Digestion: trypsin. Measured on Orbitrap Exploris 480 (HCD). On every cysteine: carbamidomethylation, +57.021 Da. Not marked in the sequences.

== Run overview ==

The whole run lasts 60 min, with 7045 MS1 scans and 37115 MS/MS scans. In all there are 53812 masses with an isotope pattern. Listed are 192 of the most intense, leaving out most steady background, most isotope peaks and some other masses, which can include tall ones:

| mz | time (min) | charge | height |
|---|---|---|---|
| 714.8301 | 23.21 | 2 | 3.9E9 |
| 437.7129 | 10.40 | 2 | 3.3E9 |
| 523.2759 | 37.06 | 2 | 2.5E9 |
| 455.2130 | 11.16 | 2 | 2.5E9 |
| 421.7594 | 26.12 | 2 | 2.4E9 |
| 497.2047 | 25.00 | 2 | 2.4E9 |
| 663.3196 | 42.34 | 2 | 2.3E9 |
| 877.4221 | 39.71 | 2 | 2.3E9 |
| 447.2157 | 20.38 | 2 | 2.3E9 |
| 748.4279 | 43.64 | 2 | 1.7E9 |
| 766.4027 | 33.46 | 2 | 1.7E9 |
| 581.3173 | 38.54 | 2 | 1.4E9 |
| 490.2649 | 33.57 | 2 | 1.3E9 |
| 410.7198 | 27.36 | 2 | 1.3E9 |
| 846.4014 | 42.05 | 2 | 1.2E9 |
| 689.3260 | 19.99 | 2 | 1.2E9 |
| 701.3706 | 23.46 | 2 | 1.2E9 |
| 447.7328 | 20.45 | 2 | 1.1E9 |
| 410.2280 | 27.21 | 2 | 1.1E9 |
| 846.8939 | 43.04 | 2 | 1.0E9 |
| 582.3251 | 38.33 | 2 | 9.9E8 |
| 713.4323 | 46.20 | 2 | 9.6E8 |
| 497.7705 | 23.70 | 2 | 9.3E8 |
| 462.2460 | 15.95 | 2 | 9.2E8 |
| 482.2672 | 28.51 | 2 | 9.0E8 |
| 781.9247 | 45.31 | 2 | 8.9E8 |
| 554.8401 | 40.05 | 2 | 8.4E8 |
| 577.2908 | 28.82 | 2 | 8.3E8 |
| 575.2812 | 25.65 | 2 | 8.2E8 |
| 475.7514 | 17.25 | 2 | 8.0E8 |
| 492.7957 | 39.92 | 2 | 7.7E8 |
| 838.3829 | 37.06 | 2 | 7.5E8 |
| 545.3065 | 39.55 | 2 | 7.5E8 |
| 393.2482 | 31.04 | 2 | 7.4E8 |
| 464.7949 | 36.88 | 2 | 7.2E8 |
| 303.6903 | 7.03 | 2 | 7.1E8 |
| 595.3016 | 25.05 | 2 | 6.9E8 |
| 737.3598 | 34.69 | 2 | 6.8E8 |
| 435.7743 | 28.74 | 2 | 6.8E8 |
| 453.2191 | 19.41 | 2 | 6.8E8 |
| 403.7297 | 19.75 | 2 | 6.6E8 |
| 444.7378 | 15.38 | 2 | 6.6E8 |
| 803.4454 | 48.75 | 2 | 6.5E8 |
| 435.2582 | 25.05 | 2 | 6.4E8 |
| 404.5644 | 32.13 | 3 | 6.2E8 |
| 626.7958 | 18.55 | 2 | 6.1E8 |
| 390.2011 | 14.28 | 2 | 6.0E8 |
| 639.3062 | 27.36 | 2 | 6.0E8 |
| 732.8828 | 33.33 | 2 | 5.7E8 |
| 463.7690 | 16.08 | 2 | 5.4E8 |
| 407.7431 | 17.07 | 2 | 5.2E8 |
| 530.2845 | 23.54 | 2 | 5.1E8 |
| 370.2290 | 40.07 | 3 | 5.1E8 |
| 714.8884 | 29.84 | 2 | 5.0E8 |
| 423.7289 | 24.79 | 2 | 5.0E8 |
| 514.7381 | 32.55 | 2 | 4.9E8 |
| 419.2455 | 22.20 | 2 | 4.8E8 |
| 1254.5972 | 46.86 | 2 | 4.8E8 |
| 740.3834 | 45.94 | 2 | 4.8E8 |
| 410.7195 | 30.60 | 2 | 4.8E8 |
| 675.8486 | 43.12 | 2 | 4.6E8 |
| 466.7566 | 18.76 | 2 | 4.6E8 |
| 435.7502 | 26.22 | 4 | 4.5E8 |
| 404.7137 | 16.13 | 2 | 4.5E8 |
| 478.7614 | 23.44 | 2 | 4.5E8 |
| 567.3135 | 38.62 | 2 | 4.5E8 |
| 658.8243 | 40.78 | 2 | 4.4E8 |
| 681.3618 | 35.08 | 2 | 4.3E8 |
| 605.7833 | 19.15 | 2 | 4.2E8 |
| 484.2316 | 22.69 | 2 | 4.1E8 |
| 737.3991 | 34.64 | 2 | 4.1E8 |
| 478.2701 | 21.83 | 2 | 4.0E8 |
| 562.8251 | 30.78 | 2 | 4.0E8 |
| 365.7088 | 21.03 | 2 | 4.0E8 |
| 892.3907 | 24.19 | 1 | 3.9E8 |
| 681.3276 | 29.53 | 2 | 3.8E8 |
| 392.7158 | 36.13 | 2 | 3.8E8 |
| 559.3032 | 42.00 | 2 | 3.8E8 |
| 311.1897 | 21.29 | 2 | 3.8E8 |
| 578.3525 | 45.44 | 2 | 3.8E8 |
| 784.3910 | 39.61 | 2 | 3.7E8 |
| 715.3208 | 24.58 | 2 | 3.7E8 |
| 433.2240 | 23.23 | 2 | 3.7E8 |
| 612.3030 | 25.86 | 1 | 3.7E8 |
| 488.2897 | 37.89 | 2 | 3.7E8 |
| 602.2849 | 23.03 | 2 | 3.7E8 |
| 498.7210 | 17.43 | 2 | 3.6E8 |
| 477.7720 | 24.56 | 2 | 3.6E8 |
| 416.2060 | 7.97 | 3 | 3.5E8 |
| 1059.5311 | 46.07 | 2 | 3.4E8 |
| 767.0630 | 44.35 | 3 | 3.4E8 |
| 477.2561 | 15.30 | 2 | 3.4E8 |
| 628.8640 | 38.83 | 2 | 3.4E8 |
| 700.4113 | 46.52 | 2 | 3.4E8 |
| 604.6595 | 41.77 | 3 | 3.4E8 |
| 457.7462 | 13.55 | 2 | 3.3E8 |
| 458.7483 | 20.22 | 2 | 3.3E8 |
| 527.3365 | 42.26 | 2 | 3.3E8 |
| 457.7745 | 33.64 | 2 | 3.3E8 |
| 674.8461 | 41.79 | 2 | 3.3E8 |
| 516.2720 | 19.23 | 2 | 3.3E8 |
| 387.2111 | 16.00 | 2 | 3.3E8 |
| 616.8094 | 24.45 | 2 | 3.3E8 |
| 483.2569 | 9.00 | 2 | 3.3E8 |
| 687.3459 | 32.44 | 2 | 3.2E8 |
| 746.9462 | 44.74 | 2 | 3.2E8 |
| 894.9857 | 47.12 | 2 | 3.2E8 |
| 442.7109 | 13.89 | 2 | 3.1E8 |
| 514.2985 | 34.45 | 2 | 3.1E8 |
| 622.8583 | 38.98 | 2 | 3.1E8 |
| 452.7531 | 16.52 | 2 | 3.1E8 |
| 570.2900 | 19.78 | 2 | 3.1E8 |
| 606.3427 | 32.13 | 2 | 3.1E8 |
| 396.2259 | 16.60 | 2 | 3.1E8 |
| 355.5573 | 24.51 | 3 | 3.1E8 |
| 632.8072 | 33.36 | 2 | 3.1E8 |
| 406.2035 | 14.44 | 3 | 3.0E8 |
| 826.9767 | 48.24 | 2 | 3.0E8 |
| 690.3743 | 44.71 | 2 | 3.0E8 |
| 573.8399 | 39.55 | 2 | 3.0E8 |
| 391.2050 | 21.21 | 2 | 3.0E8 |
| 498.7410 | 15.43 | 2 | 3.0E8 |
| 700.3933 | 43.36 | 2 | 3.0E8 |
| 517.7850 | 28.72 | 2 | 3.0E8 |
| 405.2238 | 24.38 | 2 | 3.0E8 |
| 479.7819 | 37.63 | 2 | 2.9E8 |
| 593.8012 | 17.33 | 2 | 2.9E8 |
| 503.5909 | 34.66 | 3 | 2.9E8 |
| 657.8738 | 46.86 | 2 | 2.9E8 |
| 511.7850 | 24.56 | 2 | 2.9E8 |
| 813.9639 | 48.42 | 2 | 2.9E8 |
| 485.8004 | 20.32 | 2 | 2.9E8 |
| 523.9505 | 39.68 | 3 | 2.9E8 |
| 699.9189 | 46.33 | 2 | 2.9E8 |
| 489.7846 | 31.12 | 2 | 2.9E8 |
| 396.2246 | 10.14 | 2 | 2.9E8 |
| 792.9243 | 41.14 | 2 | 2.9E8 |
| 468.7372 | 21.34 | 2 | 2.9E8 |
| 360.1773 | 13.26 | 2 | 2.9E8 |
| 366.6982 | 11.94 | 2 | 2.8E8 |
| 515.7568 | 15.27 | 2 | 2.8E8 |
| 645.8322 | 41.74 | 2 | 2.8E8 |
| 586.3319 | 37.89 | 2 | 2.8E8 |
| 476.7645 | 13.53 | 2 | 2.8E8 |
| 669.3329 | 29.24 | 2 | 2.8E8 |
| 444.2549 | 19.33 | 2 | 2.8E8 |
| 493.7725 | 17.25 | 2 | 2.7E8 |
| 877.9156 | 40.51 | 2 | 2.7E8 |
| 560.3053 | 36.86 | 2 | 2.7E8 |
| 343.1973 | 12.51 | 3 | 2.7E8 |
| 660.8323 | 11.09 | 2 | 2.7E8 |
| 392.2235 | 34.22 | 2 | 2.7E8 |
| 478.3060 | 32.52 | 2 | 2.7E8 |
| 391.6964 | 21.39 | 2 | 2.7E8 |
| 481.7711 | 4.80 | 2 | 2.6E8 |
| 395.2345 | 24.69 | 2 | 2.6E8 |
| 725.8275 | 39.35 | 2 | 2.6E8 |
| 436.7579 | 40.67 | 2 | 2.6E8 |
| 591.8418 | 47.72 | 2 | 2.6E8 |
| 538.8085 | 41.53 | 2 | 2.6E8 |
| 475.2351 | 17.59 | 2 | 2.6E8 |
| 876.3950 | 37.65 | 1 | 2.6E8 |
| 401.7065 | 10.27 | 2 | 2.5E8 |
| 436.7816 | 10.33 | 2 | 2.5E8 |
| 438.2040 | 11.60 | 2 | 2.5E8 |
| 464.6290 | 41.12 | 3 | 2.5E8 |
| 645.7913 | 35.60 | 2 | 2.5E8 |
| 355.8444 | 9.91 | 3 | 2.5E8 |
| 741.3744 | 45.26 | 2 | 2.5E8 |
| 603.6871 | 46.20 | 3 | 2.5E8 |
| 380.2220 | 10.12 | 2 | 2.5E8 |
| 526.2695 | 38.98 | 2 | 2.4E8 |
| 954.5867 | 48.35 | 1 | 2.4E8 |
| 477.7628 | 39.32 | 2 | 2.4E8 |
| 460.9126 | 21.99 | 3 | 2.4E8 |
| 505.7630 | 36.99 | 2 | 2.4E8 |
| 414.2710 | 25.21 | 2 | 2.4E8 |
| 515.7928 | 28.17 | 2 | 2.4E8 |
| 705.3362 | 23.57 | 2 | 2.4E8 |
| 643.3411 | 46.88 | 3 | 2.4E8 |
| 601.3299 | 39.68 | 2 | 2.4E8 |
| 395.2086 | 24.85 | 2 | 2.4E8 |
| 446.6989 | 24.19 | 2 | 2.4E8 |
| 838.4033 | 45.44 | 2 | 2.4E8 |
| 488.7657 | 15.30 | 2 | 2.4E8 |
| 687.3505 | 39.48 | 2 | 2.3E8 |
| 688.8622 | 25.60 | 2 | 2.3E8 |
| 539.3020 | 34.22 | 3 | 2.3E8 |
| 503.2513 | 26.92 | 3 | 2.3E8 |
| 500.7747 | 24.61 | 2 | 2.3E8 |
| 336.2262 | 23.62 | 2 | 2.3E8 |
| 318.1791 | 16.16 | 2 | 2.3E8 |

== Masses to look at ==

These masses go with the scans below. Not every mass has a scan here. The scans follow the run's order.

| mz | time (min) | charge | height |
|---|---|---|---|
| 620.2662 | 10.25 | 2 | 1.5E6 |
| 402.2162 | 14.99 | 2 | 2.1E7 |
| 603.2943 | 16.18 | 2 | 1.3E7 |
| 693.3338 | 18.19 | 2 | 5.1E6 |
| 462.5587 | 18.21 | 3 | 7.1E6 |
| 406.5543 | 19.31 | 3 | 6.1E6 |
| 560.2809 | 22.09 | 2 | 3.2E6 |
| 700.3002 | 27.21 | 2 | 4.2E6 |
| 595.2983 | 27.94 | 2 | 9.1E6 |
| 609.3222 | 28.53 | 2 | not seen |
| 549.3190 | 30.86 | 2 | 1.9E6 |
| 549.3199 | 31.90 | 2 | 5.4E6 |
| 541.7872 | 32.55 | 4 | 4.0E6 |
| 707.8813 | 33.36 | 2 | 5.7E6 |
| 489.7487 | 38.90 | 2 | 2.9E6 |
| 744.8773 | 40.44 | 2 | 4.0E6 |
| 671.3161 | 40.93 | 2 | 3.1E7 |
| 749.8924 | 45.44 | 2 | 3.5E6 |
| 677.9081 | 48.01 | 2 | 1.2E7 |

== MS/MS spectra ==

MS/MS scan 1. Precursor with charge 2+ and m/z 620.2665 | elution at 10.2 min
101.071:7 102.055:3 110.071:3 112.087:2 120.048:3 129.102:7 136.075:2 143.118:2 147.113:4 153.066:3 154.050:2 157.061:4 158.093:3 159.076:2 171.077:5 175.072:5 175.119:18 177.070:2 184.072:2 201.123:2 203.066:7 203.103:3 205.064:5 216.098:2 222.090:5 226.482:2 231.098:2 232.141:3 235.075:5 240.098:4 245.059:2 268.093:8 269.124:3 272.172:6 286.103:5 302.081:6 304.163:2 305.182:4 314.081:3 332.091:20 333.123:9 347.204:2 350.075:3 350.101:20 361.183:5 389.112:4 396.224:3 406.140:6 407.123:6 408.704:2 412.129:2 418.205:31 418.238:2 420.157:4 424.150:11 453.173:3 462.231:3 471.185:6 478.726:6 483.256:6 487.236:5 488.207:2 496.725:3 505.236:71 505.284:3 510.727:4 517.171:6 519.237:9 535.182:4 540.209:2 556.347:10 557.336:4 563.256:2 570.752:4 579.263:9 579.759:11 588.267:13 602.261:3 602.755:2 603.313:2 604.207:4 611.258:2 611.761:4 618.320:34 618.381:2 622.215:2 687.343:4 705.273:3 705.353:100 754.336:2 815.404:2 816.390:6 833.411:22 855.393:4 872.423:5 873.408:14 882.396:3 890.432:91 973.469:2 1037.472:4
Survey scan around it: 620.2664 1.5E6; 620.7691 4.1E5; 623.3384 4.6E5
Marked peaks:
y1 175.119
y2 304.163
y3 361.183
y4 418.205
y5 505.236
y6 618.320
y7 705.353
y8 833.411
y9 890.432
y10 1037.472
y10^2 519.237
b2 203.066
b3 350.101
b4 407.123
b5 535.182
b6 622.215
y1-NH3 158.093
y5-NH3 488.207
y7-H2O 687.343
y8-H2O 815.404
y8-NH3 816.390
y9-H2O 872.423
y9-NH3 873.408
y10-CH4SO 973.469
y10-CH4SO^2 487.236
y10-NH3^2 510.727
b3-CH4SO 286.103
b3-H2O 332.091
b4-H2O 389.112
b5-CH4SO 471.185
b5-H2O 517.171
b6-H2O 604.207
a2 175.072
precursor-CH4SO^2 588.267
precursor-H2O^2 611.258
M(+15.99)G-CO internal 177.070
SL internal 201.123
M(+15.99)G internal 205.064
QS internal 216.098
SM(+15.99) internal 235.075
M(+15.99)GQ internal 333.123
SM(+15.99)GQ internal 420.157
immonium Q 101.071
immonium E 102.055
immonium R-NH3 112.087
Hits:
#1 DSM(+15.99)GQSLSGGER (high, 99%)

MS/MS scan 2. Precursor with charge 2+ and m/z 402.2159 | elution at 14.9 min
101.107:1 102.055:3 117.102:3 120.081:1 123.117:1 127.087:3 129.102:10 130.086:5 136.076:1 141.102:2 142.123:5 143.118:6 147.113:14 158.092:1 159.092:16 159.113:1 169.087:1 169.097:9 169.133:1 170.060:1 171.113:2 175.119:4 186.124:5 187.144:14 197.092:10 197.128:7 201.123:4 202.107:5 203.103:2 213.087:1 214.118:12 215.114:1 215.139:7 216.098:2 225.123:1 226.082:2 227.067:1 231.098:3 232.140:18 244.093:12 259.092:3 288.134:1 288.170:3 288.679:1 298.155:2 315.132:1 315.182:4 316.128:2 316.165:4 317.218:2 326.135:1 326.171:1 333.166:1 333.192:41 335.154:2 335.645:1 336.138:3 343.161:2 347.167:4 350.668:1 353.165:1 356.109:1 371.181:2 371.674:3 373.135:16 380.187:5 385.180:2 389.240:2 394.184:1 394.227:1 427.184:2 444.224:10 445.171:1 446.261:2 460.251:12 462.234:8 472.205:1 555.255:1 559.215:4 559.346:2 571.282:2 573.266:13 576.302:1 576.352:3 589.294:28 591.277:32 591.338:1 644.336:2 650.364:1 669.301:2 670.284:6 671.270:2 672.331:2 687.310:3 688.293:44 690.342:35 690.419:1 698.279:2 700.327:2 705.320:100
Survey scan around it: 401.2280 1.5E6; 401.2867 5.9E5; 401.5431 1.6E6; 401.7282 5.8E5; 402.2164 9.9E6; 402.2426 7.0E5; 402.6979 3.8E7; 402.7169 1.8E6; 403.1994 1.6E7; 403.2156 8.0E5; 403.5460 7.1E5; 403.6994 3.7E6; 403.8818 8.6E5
Marked peaks:
y1 175.119
y2 232.140
y3 347.167
y4 460.251
y5 589.294
y6 690.342
b2 215.139
y1-NH3 158.092
y2-NH3 215.114
y5-H2O 571.282
y6-H2O 672.331
b2-H2O 197.128
b3-H2O 326.171
a2 187.144
immonium E 102.055
Hits:
#1 ITELDGR (high, 99%)

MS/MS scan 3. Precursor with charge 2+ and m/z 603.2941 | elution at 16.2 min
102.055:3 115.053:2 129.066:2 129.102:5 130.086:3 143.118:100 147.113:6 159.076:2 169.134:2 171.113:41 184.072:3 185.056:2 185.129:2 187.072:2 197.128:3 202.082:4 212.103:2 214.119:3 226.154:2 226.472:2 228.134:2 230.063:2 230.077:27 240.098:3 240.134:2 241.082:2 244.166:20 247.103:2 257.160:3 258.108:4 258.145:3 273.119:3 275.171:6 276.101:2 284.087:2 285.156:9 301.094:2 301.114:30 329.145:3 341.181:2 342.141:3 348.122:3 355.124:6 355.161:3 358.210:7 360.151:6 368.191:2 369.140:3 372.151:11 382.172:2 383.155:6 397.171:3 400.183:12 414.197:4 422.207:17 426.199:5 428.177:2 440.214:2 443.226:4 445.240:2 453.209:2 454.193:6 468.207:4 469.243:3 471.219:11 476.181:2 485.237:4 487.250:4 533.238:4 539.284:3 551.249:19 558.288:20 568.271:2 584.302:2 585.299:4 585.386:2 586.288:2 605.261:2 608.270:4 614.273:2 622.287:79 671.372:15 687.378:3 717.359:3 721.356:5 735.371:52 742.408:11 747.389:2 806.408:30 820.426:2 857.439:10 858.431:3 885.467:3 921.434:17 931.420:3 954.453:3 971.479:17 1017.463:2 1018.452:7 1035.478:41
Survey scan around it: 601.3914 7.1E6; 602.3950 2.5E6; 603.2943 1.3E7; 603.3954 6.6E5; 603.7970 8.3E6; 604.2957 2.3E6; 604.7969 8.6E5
Marked peaks:
y1 147.113
y2 275.171
y3 422.207
y4 551.249
y5 622.287
y6 735.371
y6^2 368.191
y7 806.408
y8 921.434
y9 1035.478
b2 171.113
b3 285.156
b4 400.183
b5 471.219
b6 584.302
b9 931.420
y1-H2O 129.102
y1-NH3 130.086
y2-NH3 258.145
y3-CH4SO 358.210
y4-CH4SO 487.250
y4-H2O 533.238
y5-CH4SO 558.288
y5-NH3 605.261
y6-CH4SO 671.372
y6-H2O 717.359
y7-CH4SO 742.408
y8-CH4SO 857.439
y9-CH4SO 971.479
y9-H2O 1017.463
y9-NH3 1018.452
b4-H2O 382.172
b4-NH3 383.155
b5-H2O 453.209
b5-NH3 454.193
a2 143.118
a3 257.160
a5 443.226
DA-CO internal 159.076
AI internal 185.129
DA internal 187.072
ND-CO internal 202.082
VN internal 214.119
ND internal 230.077
M(+15.99)Q internal 276.101
NDA internal 301.114
VND internal 329.145
AEM(+15.99) internal 348.122
NDAI internal 414.197
AEM(+15.99)Q internal 476.181
immonium E 102.055
Hits:
#1 AVNDAIAEM(+15.99)QK (high, 99%)

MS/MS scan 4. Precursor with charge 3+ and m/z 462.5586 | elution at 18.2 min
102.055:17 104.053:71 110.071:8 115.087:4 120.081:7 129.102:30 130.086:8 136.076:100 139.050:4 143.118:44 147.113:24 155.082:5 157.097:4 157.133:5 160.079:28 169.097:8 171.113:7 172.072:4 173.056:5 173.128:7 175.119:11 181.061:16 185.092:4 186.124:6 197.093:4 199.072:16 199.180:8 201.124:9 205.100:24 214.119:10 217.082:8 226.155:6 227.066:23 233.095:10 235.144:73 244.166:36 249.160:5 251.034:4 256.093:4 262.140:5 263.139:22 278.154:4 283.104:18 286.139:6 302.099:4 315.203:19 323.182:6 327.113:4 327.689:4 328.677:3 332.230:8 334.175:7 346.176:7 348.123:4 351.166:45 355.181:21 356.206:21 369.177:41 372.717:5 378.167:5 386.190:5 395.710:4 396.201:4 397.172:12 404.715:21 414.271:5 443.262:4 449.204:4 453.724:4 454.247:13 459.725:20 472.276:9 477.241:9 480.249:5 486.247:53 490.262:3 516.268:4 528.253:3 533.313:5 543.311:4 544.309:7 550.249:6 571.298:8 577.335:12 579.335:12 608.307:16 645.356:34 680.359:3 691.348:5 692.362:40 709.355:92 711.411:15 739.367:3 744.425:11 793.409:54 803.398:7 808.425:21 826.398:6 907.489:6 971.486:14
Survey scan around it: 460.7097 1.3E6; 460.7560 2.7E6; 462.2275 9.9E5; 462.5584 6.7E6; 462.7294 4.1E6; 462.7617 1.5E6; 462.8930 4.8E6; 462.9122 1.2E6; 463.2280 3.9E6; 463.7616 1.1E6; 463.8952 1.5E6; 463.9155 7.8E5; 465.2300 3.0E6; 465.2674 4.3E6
Marked peaks:
y1 147.113
y3 332.230
y5 608.307
y6 709.355
y6^2 355.181
y7 808.425
y7^2 404.715
y8 971.486
y8^2 486.247
y10^2 571.298
b3 302.099
y1-H2O 129.102
y1-NH3 130.086
y3-NH3 315.203
y4-H2O 443.262
y5-CH4SO 544.309
y6-CH4SO 645.356
y6-H2O 691.348
y6-CH4SO^2 323.182
y6-H2O^2 346.176
y7-CH4SO 744.425
y7-CH4SO^2 372.717
y7-H2O^2 395.710
y7-NH3^2 396.201
y8-CH4SO 907.489
y8-CH4SO^2 454.247
y8-H2O^2 477.241
b2-H2O 227.066
b4-H2O 397.172
a1 102.055
a2 217.082
DGI internal 286.139
GIY internal 334.175
DGIY internal 449.204
immonium M 104.053
immonium Y 136.076
Hits:
#1 EDGIYVTM(+15.99)EGKK (high, 99%)
Probably co-isolated: MTDYVAPK (2+), giving b2 233.095, y2 244.166, b3 348.123, y4 414.271, y5 577.335, y6 692.362, y7 793.409

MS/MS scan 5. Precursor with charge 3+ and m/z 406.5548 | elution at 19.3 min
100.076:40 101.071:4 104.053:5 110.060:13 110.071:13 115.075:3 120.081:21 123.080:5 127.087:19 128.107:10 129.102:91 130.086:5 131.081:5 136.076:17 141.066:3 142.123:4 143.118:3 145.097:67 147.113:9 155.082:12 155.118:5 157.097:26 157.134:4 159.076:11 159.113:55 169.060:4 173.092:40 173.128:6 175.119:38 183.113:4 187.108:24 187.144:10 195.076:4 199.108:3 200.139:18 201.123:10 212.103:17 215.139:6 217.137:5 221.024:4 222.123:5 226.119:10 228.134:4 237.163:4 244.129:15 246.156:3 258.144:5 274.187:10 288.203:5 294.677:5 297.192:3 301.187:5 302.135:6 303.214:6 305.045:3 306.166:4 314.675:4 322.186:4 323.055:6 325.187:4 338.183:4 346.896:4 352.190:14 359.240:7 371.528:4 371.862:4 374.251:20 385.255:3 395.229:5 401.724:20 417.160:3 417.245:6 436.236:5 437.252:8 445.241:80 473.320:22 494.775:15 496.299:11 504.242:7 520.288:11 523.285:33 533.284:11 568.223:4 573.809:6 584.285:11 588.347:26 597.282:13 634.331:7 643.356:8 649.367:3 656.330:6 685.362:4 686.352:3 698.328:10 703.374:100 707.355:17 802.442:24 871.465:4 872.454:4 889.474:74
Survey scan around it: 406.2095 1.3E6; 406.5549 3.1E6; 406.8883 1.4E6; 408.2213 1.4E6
Marked peaks:
y1 175.119
y2 303.214
y3 374.251
y4 473.320
y4^2 237.163
y5 588.347
y5^2 294.677
y6 703.374
y6^2 352.190
y7 802.442
y7^2 401.724
y8 889.474
y8^2 445.241
y9^2 494.775
y10^2 523.285
y11^2 573.809
b2 173.092
y6-H2O 685.362
y6-NH3 686.352
y8-H2O 871.465
y8-NH3 872.454
y8-H2O^2 436.236
b2-H2O 155.082
b3-H2O 212.103
a2 145.097
GV-CO internal 129.102
TG-CO internal 131.081
TG-H2O internal 141.066
GV internal 157.097
TG internal 159.076
VS-CO internal 159.113
VS internal 187.108
AK internal 200.139
GVS-H2O internal 226.119
GVS internal 244.129
TGV internal 258.144
SVD internal 302.135
SVDD internal 417.160
Hits:
#1 ATGVSVDDVAKR (high, 99%)

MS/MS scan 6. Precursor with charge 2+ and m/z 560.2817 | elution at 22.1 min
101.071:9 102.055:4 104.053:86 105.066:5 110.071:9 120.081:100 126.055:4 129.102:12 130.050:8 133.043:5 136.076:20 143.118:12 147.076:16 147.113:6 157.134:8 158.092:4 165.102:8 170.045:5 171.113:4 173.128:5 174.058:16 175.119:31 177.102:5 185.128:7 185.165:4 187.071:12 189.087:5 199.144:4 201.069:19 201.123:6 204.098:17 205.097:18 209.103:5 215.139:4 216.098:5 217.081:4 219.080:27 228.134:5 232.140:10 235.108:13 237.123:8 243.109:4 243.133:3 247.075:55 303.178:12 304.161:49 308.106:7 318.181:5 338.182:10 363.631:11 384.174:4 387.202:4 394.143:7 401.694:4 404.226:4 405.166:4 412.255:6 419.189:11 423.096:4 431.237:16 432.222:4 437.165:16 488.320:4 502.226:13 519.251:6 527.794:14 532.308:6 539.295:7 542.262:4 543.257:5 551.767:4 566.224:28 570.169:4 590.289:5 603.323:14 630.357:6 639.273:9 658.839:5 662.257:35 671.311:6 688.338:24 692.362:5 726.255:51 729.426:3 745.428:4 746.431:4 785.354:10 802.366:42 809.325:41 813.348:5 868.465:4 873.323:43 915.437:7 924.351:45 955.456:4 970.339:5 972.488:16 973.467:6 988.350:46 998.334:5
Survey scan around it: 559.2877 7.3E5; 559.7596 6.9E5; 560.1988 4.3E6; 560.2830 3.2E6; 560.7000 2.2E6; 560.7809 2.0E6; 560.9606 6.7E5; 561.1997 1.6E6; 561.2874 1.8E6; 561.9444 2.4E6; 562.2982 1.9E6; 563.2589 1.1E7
Marked peaks:
y1 175.119
y2 232.140
y3 303.178
y4 431.237
y6 688.338
y7^2 401.694
y9 972.488
b2 205.097
b3 318.181
b4 432.222
y1-NH3 158.092
y7-NH3 785.354
y9-NH3 955.456
b5-NH3 543.257
b6-H2O 671.311
a2 177.102
a4 404.226
precursor-NH3^2 551.767
immonium Q 101.071
immonium E 102.055
immonium F 120.081
Hits:
#1 FGLNQEQAGR (high, 99%)
Probably co-isolated: MDFCM(+15.99)DER (2+), giving b2 247.075, y2 304.161, b3 394.143, y3 419.189, y4 566.224, y5 726.255, y6 873.323, y7 988.350

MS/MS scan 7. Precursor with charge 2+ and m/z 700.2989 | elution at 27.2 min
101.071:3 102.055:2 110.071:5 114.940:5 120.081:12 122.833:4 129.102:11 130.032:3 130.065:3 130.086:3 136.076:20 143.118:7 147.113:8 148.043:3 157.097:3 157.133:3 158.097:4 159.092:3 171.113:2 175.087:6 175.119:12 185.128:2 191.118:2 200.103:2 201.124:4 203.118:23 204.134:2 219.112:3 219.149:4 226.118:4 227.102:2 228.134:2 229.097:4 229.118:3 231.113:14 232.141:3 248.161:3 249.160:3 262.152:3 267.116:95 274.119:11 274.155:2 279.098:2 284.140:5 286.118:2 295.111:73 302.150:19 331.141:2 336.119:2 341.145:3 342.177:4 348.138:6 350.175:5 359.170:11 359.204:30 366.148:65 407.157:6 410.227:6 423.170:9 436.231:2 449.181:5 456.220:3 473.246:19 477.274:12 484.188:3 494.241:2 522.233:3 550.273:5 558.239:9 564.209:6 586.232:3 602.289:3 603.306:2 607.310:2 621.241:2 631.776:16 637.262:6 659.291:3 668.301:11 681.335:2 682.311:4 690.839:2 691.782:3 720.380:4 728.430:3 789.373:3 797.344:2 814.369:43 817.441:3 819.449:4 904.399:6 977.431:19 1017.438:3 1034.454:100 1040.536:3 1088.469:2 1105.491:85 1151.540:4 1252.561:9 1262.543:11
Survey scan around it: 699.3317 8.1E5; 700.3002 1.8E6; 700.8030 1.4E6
Marked peaks:
y1 175.119
y2 262.152
y3 359.204
y4 473.246
y5 602.289
y6^2 350.175
y7 814.369
y8 977.431
y9 1034.454
y10 1105.491
y11 1252.561
b2 295.111
b3 366.148
b4 423.170
b5 586.232
y3-NH3 342.177
y4-NH3 456.220
y6-H2O 681.335
y6-NH3 682.311
y7-NH3 797.344
y10-NH3 1088.469
b2-CH4SO 231.113
b3-CH4SO 302.150
b3-H2O 348.138
b4-CH4SO 359.170
b5-CH4SO 522.233
b6-CH4SO 637.262
a2 267.116
a5 558.239
precursor-CH4SO^2 668.301
precursor-NH3^2 691.782
FA-CO internal 191.118
FA internal 219.112
PE internal 227.102
YD internal 279.098
GYD internal 336.119
PEN internal 341.145
AGYD internal 407.157
immonium E 102.055
immonium F 120.081
immonium Y 136.076
Hits:
#1 M(+15.99)FAGYDPENPSR (high, 99%)

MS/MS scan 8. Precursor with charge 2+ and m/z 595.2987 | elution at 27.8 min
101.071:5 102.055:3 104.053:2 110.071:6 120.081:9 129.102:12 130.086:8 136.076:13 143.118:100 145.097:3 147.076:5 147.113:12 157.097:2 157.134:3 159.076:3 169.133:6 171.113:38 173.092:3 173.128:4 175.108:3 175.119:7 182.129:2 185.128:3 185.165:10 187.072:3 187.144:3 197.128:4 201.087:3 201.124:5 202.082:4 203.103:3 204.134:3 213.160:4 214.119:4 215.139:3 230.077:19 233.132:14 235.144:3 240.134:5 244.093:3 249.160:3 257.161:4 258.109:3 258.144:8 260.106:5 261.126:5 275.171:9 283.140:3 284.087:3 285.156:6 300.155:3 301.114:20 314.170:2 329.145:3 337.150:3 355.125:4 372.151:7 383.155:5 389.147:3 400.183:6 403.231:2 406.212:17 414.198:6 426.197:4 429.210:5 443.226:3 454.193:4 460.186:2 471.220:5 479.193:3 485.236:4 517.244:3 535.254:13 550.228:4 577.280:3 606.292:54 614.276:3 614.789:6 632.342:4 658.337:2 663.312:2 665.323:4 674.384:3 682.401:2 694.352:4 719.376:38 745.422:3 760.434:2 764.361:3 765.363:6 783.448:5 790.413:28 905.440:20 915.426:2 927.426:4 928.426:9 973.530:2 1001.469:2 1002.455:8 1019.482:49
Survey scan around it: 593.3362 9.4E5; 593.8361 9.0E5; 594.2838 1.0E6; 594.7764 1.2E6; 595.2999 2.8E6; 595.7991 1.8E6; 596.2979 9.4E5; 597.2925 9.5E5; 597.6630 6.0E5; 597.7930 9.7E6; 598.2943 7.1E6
Relative to scan 3, this peptide measures about 15.99 Da lighter. Recurring here: that scan's b2, b3, b4, b5, y1 and y2. Moved by the same mass: that scan's b9 to 915.426, y3 to 406.212, y4 to 535.254, y5 to 606.292, y6 to 719.376.
Marked peaks:
y1 147.113
y2 275.171
y3 406.212
y4 535.254
y5 606.292
y6 719.376
y7 790.413
y8 905.440
y9 1019.482
b2 171.113
b3 285.156
b4 400.183
b5 471.220
b9 915.426
y1-H2O 129.102
y1-NH3 130.086
y2-NH3 258.144
y4-H2O 517.244
y9-H2O 1001.469
y9-NH3 1002.455
b4-NH3 383.155
b5-NH3 454.193
a2 143.118
a3 257.161
a5 443.226
AI-CO internal 157.134
DA-CO internal 159.076
AE-CO internal 173.092
AI internal 185.128
DA internal 187.072
AE internal 201.087
ND-CO internal 202.082
VN internal 214.119
ND internal 230.077
MQ internal 260.106
DAI internal 300.155
NDA internal 301.114
IAE internal 314.170
VND internal 329.145
EMQ internal 389.147
NDAI internal 414.198
AEMQ internal 460.186
immonium Q 101.071
immonium E 102.055
immonium M 104.053
Hits:
#1 AVNDAIAEMQK (high, 99%)

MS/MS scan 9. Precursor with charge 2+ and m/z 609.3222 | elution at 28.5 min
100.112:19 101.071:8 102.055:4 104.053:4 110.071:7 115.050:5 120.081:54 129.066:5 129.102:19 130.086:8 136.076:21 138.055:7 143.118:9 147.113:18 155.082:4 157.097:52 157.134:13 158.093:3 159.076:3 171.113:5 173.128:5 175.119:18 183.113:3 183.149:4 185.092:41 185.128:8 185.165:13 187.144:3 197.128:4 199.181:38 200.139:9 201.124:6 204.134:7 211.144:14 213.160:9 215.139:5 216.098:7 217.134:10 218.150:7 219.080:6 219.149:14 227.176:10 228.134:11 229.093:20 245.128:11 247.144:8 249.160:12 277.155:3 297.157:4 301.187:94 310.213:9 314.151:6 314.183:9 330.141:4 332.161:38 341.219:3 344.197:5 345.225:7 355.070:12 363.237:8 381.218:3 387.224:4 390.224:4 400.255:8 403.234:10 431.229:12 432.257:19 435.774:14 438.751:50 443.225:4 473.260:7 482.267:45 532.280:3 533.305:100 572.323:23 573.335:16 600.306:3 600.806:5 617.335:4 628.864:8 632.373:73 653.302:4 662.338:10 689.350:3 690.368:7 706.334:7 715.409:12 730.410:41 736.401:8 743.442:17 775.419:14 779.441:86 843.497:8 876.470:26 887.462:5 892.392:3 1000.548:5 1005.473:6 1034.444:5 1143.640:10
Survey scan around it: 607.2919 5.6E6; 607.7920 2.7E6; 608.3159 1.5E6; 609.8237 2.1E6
Marked peaks:
y1 147.113
y2 218.150
y6 662.338
y7 775.419
y8 876.470
b2 115.050
b3 229.093
b5 443.225
y1-H2O 129.102
y1-NH3 130.086
y2-H2O 200.139
y2-NH3 201.124
precursor-NH3^2 600.806
immonium E 102.055
Hits:
#1 GGNITLTEDVAK (fairly high, 85%)

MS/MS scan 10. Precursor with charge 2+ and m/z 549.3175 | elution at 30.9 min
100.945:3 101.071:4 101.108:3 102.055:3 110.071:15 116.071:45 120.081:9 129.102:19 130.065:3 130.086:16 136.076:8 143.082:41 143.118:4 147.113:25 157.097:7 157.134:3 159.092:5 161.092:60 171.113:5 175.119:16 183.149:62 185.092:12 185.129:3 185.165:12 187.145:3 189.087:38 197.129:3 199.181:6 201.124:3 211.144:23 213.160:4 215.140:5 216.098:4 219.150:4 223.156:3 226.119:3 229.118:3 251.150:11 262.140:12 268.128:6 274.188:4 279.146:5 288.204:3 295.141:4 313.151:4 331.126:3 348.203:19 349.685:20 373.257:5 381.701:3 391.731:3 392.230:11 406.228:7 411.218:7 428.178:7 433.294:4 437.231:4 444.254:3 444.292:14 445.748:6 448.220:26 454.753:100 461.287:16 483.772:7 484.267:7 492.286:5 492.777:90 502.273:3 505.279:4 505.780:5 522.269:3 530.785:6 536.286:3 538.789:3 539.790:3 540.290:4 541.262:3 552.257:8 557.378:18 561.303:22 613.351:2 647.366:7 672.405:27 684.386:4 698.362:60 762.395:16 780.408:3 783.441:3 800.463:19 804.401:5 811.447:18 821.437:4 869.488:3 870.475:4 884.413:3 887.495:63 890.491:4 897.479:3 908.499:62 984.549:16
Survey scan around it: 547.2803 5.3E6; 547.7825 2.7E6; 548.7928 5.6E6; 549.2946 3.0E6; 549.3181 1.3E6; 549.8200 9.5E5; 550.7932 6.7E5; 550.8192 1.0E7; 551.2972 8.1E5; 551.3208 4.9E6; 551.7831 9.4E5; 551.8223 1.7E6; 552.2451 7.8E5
Marked peaks:
y1 175.119
y2 274.188
y3 373.257
y4 444.292
y5 557.378
y6 672.405
y7 800.463
y8 887.495
y8^2 444.254
y9 984.549
y9^2 492.777
b2 211.144
b5 541.262
y7-NH3 783.441
y8-H2O 869.488
y8-NH3 870.475
y9-H2O^2 483.772
y9-NH3^2 484.267
a2 183.149
PSQ-H2O internal 295.141
PSQ internal 313.151
SQN(+0.98) internal 331.126
PSQN(+0.98) internal 428.178
immonium Q 101.071
Hits:
#1 LPSQN(+0.98)IAVVR (high, 99%)

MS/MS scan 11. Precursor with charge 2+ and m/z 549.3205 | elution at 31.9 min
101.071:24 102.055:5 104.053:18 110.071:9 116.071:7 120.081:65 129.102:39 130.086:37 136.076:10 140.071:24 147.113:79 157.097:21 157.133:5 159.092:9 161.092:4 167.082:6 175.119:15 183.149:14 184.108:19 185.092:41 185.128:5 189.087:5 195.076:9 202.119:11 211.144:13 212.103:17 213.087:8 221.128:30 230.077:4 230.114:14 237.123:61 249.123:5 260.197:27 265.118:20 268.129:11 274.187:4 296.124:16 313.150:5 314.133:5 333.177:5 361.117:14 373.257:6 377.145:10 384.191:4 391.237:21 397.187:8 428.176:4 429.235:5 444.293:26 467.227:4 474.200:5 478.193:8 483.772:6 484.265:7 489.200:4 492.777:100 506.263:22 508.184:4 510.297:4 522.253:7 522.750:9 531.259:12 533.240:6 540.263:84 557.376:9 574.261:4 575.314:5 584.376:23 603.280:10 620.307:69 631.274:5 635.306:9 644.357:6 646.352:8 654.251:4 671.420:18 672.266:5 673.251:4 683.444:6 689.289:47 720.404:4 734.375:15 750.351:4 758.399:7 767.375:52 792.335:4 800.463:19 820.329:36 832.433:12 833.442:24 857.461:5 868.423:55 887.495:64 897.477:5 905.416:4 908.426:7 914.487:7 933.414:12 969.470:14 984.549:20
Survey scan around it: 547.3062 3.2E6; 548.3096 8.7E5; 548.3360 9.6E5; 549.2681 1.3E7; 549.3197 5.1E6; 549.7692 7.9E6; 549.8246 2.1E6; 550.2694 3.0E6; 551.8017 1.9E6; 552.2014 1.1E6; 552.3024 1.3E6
The same precursor as scan 10. A modification may sit on another residue here, which would move the fragments between the two sites. Shared peaks include scan 10's y2, y3, y4, y5, y7, y8, y9 and y9^2.
Marked peaks:
y1 175.119
y2 274.187
y3 373.257
y4 444.293
y5 557.376
y6 671.420
y7 800.463
y8 887.495
y9 984.549
y9^2 492.777
b2 211.144
y9-H2O^2 483.772
y9-NH3^2 484.265
a2 183.149
Hits:
#1 LPSQ(+0.98)NIAVVR (high, 98%)

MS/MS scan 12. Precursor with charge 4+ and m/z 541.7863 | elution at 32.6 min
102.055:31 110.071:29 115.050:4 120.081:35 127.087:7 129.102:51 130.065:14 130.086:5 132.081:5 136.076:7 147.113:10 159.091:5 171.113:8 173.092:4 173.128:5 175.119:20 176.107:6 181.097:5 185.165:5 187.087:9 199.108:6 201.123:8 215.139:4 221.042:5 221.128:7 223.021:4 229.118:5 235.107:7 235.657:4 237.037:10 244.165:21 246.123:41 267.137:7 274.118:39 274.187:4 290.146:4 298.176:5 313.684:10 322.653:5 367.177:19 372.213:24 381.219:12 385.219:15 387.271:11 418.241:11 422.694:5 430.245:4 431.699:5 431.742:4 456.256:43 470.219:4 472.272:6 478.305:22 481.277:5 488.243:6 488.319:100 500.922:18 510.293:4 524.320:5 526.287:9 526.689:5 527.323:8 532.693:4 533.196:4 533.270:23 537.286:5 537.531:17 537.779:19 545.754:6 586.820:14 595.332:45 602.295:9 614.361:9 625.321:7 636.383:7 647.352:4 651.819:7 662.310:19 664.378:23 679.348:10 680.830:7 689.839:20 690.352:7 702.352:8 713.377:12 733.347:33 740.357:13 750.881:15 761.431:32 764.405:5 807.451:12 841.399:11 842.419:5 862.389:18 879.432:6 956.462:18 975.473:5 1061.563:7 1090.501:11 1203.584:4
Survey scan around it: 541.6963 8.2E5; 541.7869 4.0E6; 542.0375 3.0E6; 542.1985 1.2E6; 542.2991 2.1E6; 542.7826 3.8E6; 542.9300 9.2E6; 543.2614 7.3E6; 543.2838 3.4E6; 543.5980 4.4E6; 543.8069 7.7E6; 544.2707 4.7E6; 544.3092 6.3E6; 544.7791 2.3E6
Marked peaks:
y1 175.119
y2 290.146
y3 418.241
y4 533.270
y4^2 267.137
y5 662.310
y6 733.347
y6^2 367.177
y7 862.389
y7^2 431.699
y8 975.473
y8^2 488.243
y9 1090.501
y9^2 545.754
y10 1203.584
y10^2 602.295
y12^2 702.352
y13^2 750.881
y13^3 500.922
y18^3 679.348
b5 527.323
b6 664.378
b7 761.431
b7^2 381.219
b8^2 431.742
b9^2 481.277
b11^2 595.332
y5-H2O^2 322.653
y7-H2O^2 422.694
b4-NH3^2 199.108
b5-NH3 510.293
b6-NH3 647.352
b7-H2O^2 372.213
b9-H2O^2 472.272
b11-NH3^2 586.820
a6 636.383
precursor-H2O^4 537.286
precursor-NH3^4 537.531
PTV internal 298.176
PTVID internal 526.287
immonium E 102.055
immonium H 110.071
precursor-NH3^4 M+1 537.779
Hits:
#1 KGEVIHPTVIDIEAEDKDR (high, 99%)

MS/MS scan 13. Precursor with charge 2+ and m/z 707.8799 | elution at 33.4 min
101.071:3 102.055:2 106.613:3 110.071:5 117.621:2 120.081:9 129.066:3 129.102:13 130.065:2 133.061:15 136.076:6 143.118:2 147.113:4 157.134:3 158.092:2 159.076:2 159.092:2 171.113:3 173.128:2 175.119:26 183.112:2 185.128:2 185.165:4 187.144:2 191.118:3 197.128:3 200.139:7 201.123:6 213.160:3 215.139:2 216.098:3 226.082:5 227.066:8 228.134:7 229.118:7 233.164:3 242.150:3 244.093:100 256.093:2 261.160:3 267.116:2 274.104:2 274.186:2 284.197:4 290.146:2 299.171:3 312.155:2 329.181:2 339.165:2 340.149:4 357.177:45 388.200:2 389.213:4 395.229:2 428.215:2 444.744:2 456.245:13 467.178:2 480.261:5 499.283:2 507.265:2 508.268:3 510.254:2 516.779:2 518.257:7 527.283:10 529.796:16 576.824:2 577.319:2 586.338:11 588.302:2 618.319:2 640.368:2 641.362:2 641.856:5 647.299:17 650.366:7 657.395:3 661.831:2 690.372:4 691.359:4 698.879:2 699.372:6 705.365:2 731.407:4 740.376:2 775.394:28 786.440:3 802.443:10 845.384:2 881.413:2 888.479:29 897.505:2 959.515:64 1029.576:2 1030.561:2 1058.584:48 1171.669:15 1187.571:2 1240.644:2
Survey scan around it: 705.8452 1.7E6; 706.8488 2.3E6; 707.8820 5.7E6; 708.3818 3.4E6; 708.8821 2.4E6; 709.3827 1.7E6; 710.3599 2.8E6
Marked peaks:
y1 175.119
y2 290.146
y3 389.213
y4 518.257
y5 647.299
y6 775.394
y6^2 388.200
y7 888.479
y7^2 444.744
y8 959.515
y8^2 480.261
y9 1058.584
y9^2 529.796
y10 1171.669
y10^2 586.338
y11^2 650.366
b2 244.093
b3 357.177
b4 456.245
b5 527.283
b6 640.368
b8 897.505
b11 1240.644
y1-NH3 158.092
y11-H2O^2 641.362
y11-NH3^2 641.856
b2-H2O 226.082
b2-NH3 227.066
b3-H2O 339.165
b3-NH3 340.149
b5-NH3 510.254
a2 216.098
a3 329.181
precursor-H2O^2 698.879
precursor-NH3^2 699.372
VA-CO internal 143.118
AL-CO internal 157.134
VA internal 171.113
AL internal 185.128
IV-CO internal 185.165
EV-CO internal 201.123
IV internal 213.160
EV internal 229.118
QI internal 242.150
IVA internal 284.197
immonium Q 101.071
immonium E 102.055
Hits:
#1 DQIVALKEEVDR (high, 99%)

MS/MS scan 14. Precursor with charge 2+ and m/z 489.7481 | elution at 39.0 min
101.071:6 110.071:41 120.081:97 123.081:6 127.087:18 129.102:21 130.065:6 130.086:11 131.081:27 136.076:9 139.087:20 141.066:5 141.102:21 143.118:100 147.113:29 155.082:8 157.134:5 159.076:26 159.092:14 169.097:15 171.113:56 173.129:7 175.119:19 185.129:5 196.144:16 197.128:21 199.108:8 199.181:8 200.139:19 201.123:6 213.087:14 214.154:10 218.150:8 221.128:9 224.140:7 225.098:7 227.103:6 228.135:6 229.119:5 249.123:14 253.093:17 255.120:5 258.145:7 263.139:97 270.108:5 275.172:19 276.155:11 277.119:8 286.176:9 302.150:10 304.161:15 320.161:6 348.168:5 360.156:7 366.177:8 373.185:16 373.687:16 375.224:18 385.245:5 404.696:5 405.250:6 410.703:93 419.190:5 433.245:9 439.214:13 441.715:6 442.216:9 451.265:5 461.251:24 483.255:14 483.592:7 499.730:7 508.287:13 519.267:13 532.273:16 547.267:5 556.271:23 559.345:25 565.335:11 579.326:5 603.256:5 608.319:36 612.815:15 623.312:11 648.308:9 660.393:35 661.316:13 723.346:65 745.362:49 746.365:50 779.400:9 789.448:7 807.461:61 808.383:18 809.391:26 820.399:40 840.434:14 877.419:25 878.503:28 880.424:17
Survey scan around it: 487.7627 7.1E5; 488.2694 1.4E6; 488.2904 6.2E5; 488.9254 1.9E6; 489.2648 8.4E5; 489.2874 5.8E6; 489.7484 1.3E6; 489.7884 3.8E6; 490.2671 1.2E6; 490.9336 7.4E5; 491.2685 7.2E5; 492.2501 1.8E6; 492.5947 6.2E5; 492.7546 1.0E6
Marked peaks:
y1 175.119
y2 304.161
y3 419.190
y4 532.273
y5 661.316
y6 808.383
y6^2 404.696
b2 171.113
a2 143.118
immonium F 120.081
Hits:
#1 GLFEIDER (high, 99%)

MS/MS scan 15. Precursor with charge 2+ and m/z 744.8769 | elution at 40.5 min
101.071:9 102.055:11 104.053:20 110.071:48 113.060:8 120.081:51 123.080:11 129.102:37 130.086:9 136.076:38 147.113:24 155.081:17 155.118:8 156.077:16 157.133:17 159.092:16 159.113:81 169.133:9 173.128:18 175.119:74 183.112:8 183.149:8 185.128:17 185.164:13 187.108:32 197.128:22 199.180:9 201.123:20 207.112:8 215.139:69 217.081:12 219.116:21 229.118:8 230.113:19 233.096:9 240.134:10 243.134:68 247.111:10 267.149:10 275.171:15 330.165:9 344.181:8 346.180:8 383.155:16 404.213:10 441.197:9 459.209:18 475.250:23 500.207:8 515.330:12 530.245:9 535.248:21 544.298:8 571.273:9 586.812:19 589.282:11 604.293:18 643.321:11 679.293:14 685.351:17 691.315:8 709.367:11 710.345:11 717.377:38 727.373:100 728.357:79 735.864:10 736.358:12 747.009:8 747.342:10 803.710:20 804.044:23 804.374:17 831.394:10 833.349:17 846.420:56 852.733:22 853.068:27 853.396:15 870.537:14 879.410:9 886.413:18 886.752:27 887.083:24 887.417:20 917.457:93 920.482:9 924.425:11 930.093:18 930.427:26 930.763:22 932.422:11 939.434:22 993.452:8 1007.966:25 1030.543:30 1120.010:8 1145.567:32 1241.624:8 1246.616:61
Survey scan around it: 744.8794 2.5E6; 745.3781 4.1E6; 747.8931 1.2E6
Marked peaks:
y1 147.113
y3 275.171
y4 404.213
y5 475.250
y6 604.293
y7 717.377
y8 846.420
y9 917.457
y10 1030.543
y11 1145.567
y12 1246.616
b2 243.134
b3 344.181
b4 459.209
y1-H2O 129.102
y1-NH3 130.086
y2-NH3 201.123
b4-H2O 441.197
a2 215.139
precursor-H2O^2 735.864
precursor-NH3^2 736.358
TDL internal 330.165
immonium E 102.055
Hits:
#1 LETDLAELEAEGAK (high, 99%)

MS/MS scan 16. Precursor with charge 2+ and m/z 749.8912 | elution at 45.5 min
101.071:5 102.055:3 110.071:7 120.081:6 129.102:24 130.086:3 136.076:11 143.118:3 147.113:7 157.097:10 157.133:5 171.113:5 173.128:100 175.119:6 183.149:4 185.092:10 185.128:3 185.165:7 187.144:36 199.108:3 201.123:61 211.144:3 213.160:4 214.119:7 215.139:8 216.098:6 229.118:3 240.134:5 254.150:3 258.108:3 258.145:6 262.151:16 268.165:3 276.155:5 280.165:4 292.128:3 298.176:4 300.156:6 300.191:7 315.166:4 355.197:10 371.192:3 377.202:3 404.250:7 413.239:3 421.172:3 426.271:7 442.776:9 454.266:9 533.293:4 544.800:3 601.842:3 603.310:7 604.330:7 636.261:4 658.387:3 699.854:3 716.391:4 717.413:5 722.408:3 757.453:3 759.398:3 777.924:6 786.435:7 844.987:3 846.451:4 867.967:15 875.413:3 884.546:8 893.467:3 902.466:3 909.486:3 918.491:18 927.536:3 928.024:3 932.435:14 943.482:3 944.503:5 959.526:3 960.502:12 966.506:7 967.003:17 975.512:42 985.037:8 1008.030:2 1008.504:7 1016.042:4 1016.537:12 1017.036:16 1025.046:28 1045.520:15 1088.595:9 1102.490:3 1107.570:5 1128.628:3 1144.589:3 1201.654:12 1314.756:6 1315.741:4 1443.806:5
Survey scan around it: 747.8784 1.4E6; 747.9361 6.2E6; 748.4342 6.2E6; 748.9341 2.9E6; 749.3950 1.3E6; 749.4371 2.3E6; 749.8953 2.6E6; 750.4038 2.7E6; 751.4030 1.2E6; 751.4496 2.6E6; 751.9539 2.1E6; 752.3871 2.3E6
Marked peaks:
y1 147.113
y2 276.155
y3 377.202
y7 875.413
y8 932.435
y9 1045.520
y10 1144.589
b2 185.092
b3 298.176
b4 355.197
b5 454.266
b10 959.526
y1-H2O 129.102
y1-NH3 130.086
y2-H2O 258.145
b3-H2O 280.165
a2 157.097
a5 426.271
immonium E 102.055
immonium F 120.081
immonium Y 136.076
Hits:
#1 SPLGVIGSFTYTEK (fairly high, 90%)

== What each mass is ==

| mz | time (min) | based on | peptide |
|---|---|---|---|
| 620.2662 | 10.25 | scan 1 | DSM(+15.99)GQSLSGGER |
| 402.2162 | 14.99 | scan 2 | ITELDGR |
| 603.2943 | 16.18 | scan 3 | AVNDAIAEM(+15.99)QK |
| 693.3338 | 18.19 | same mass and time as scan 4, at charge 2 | EDGIYVTM(+15.99)EGKK |
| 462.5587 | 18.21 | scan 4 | EDGIYVTM(+15.99)EGKK |
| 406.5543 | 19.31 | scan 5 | ATGVSVDDVAKR |
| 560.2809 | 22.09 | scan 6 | FGLNQEQAGR |
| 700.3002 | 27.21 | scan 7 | M(+15.99)FAGYDPENPSR |
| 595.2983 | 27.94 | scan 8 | AVNDAIAEMQK |
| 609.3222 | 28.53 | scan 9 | GGNITLTEDVAK |
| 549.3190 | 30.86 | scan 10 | LPSQN(+0.98)IAVVR |
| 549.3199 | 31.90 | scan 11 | LPSQ(+0.98)NIAVVR |
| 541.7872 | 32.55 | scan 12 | KGEVIHPTVIDIEAEDKDR |
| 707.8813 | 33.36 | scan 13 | DQIVALKEEVDR |
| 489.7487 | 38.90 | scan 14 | GLFEIDER |
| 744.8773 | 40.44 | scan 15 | LETDLAELEAEGAK |
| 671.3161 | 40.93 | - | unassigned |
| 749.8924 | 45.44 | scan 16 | SPLGVIGSFTYTEK |
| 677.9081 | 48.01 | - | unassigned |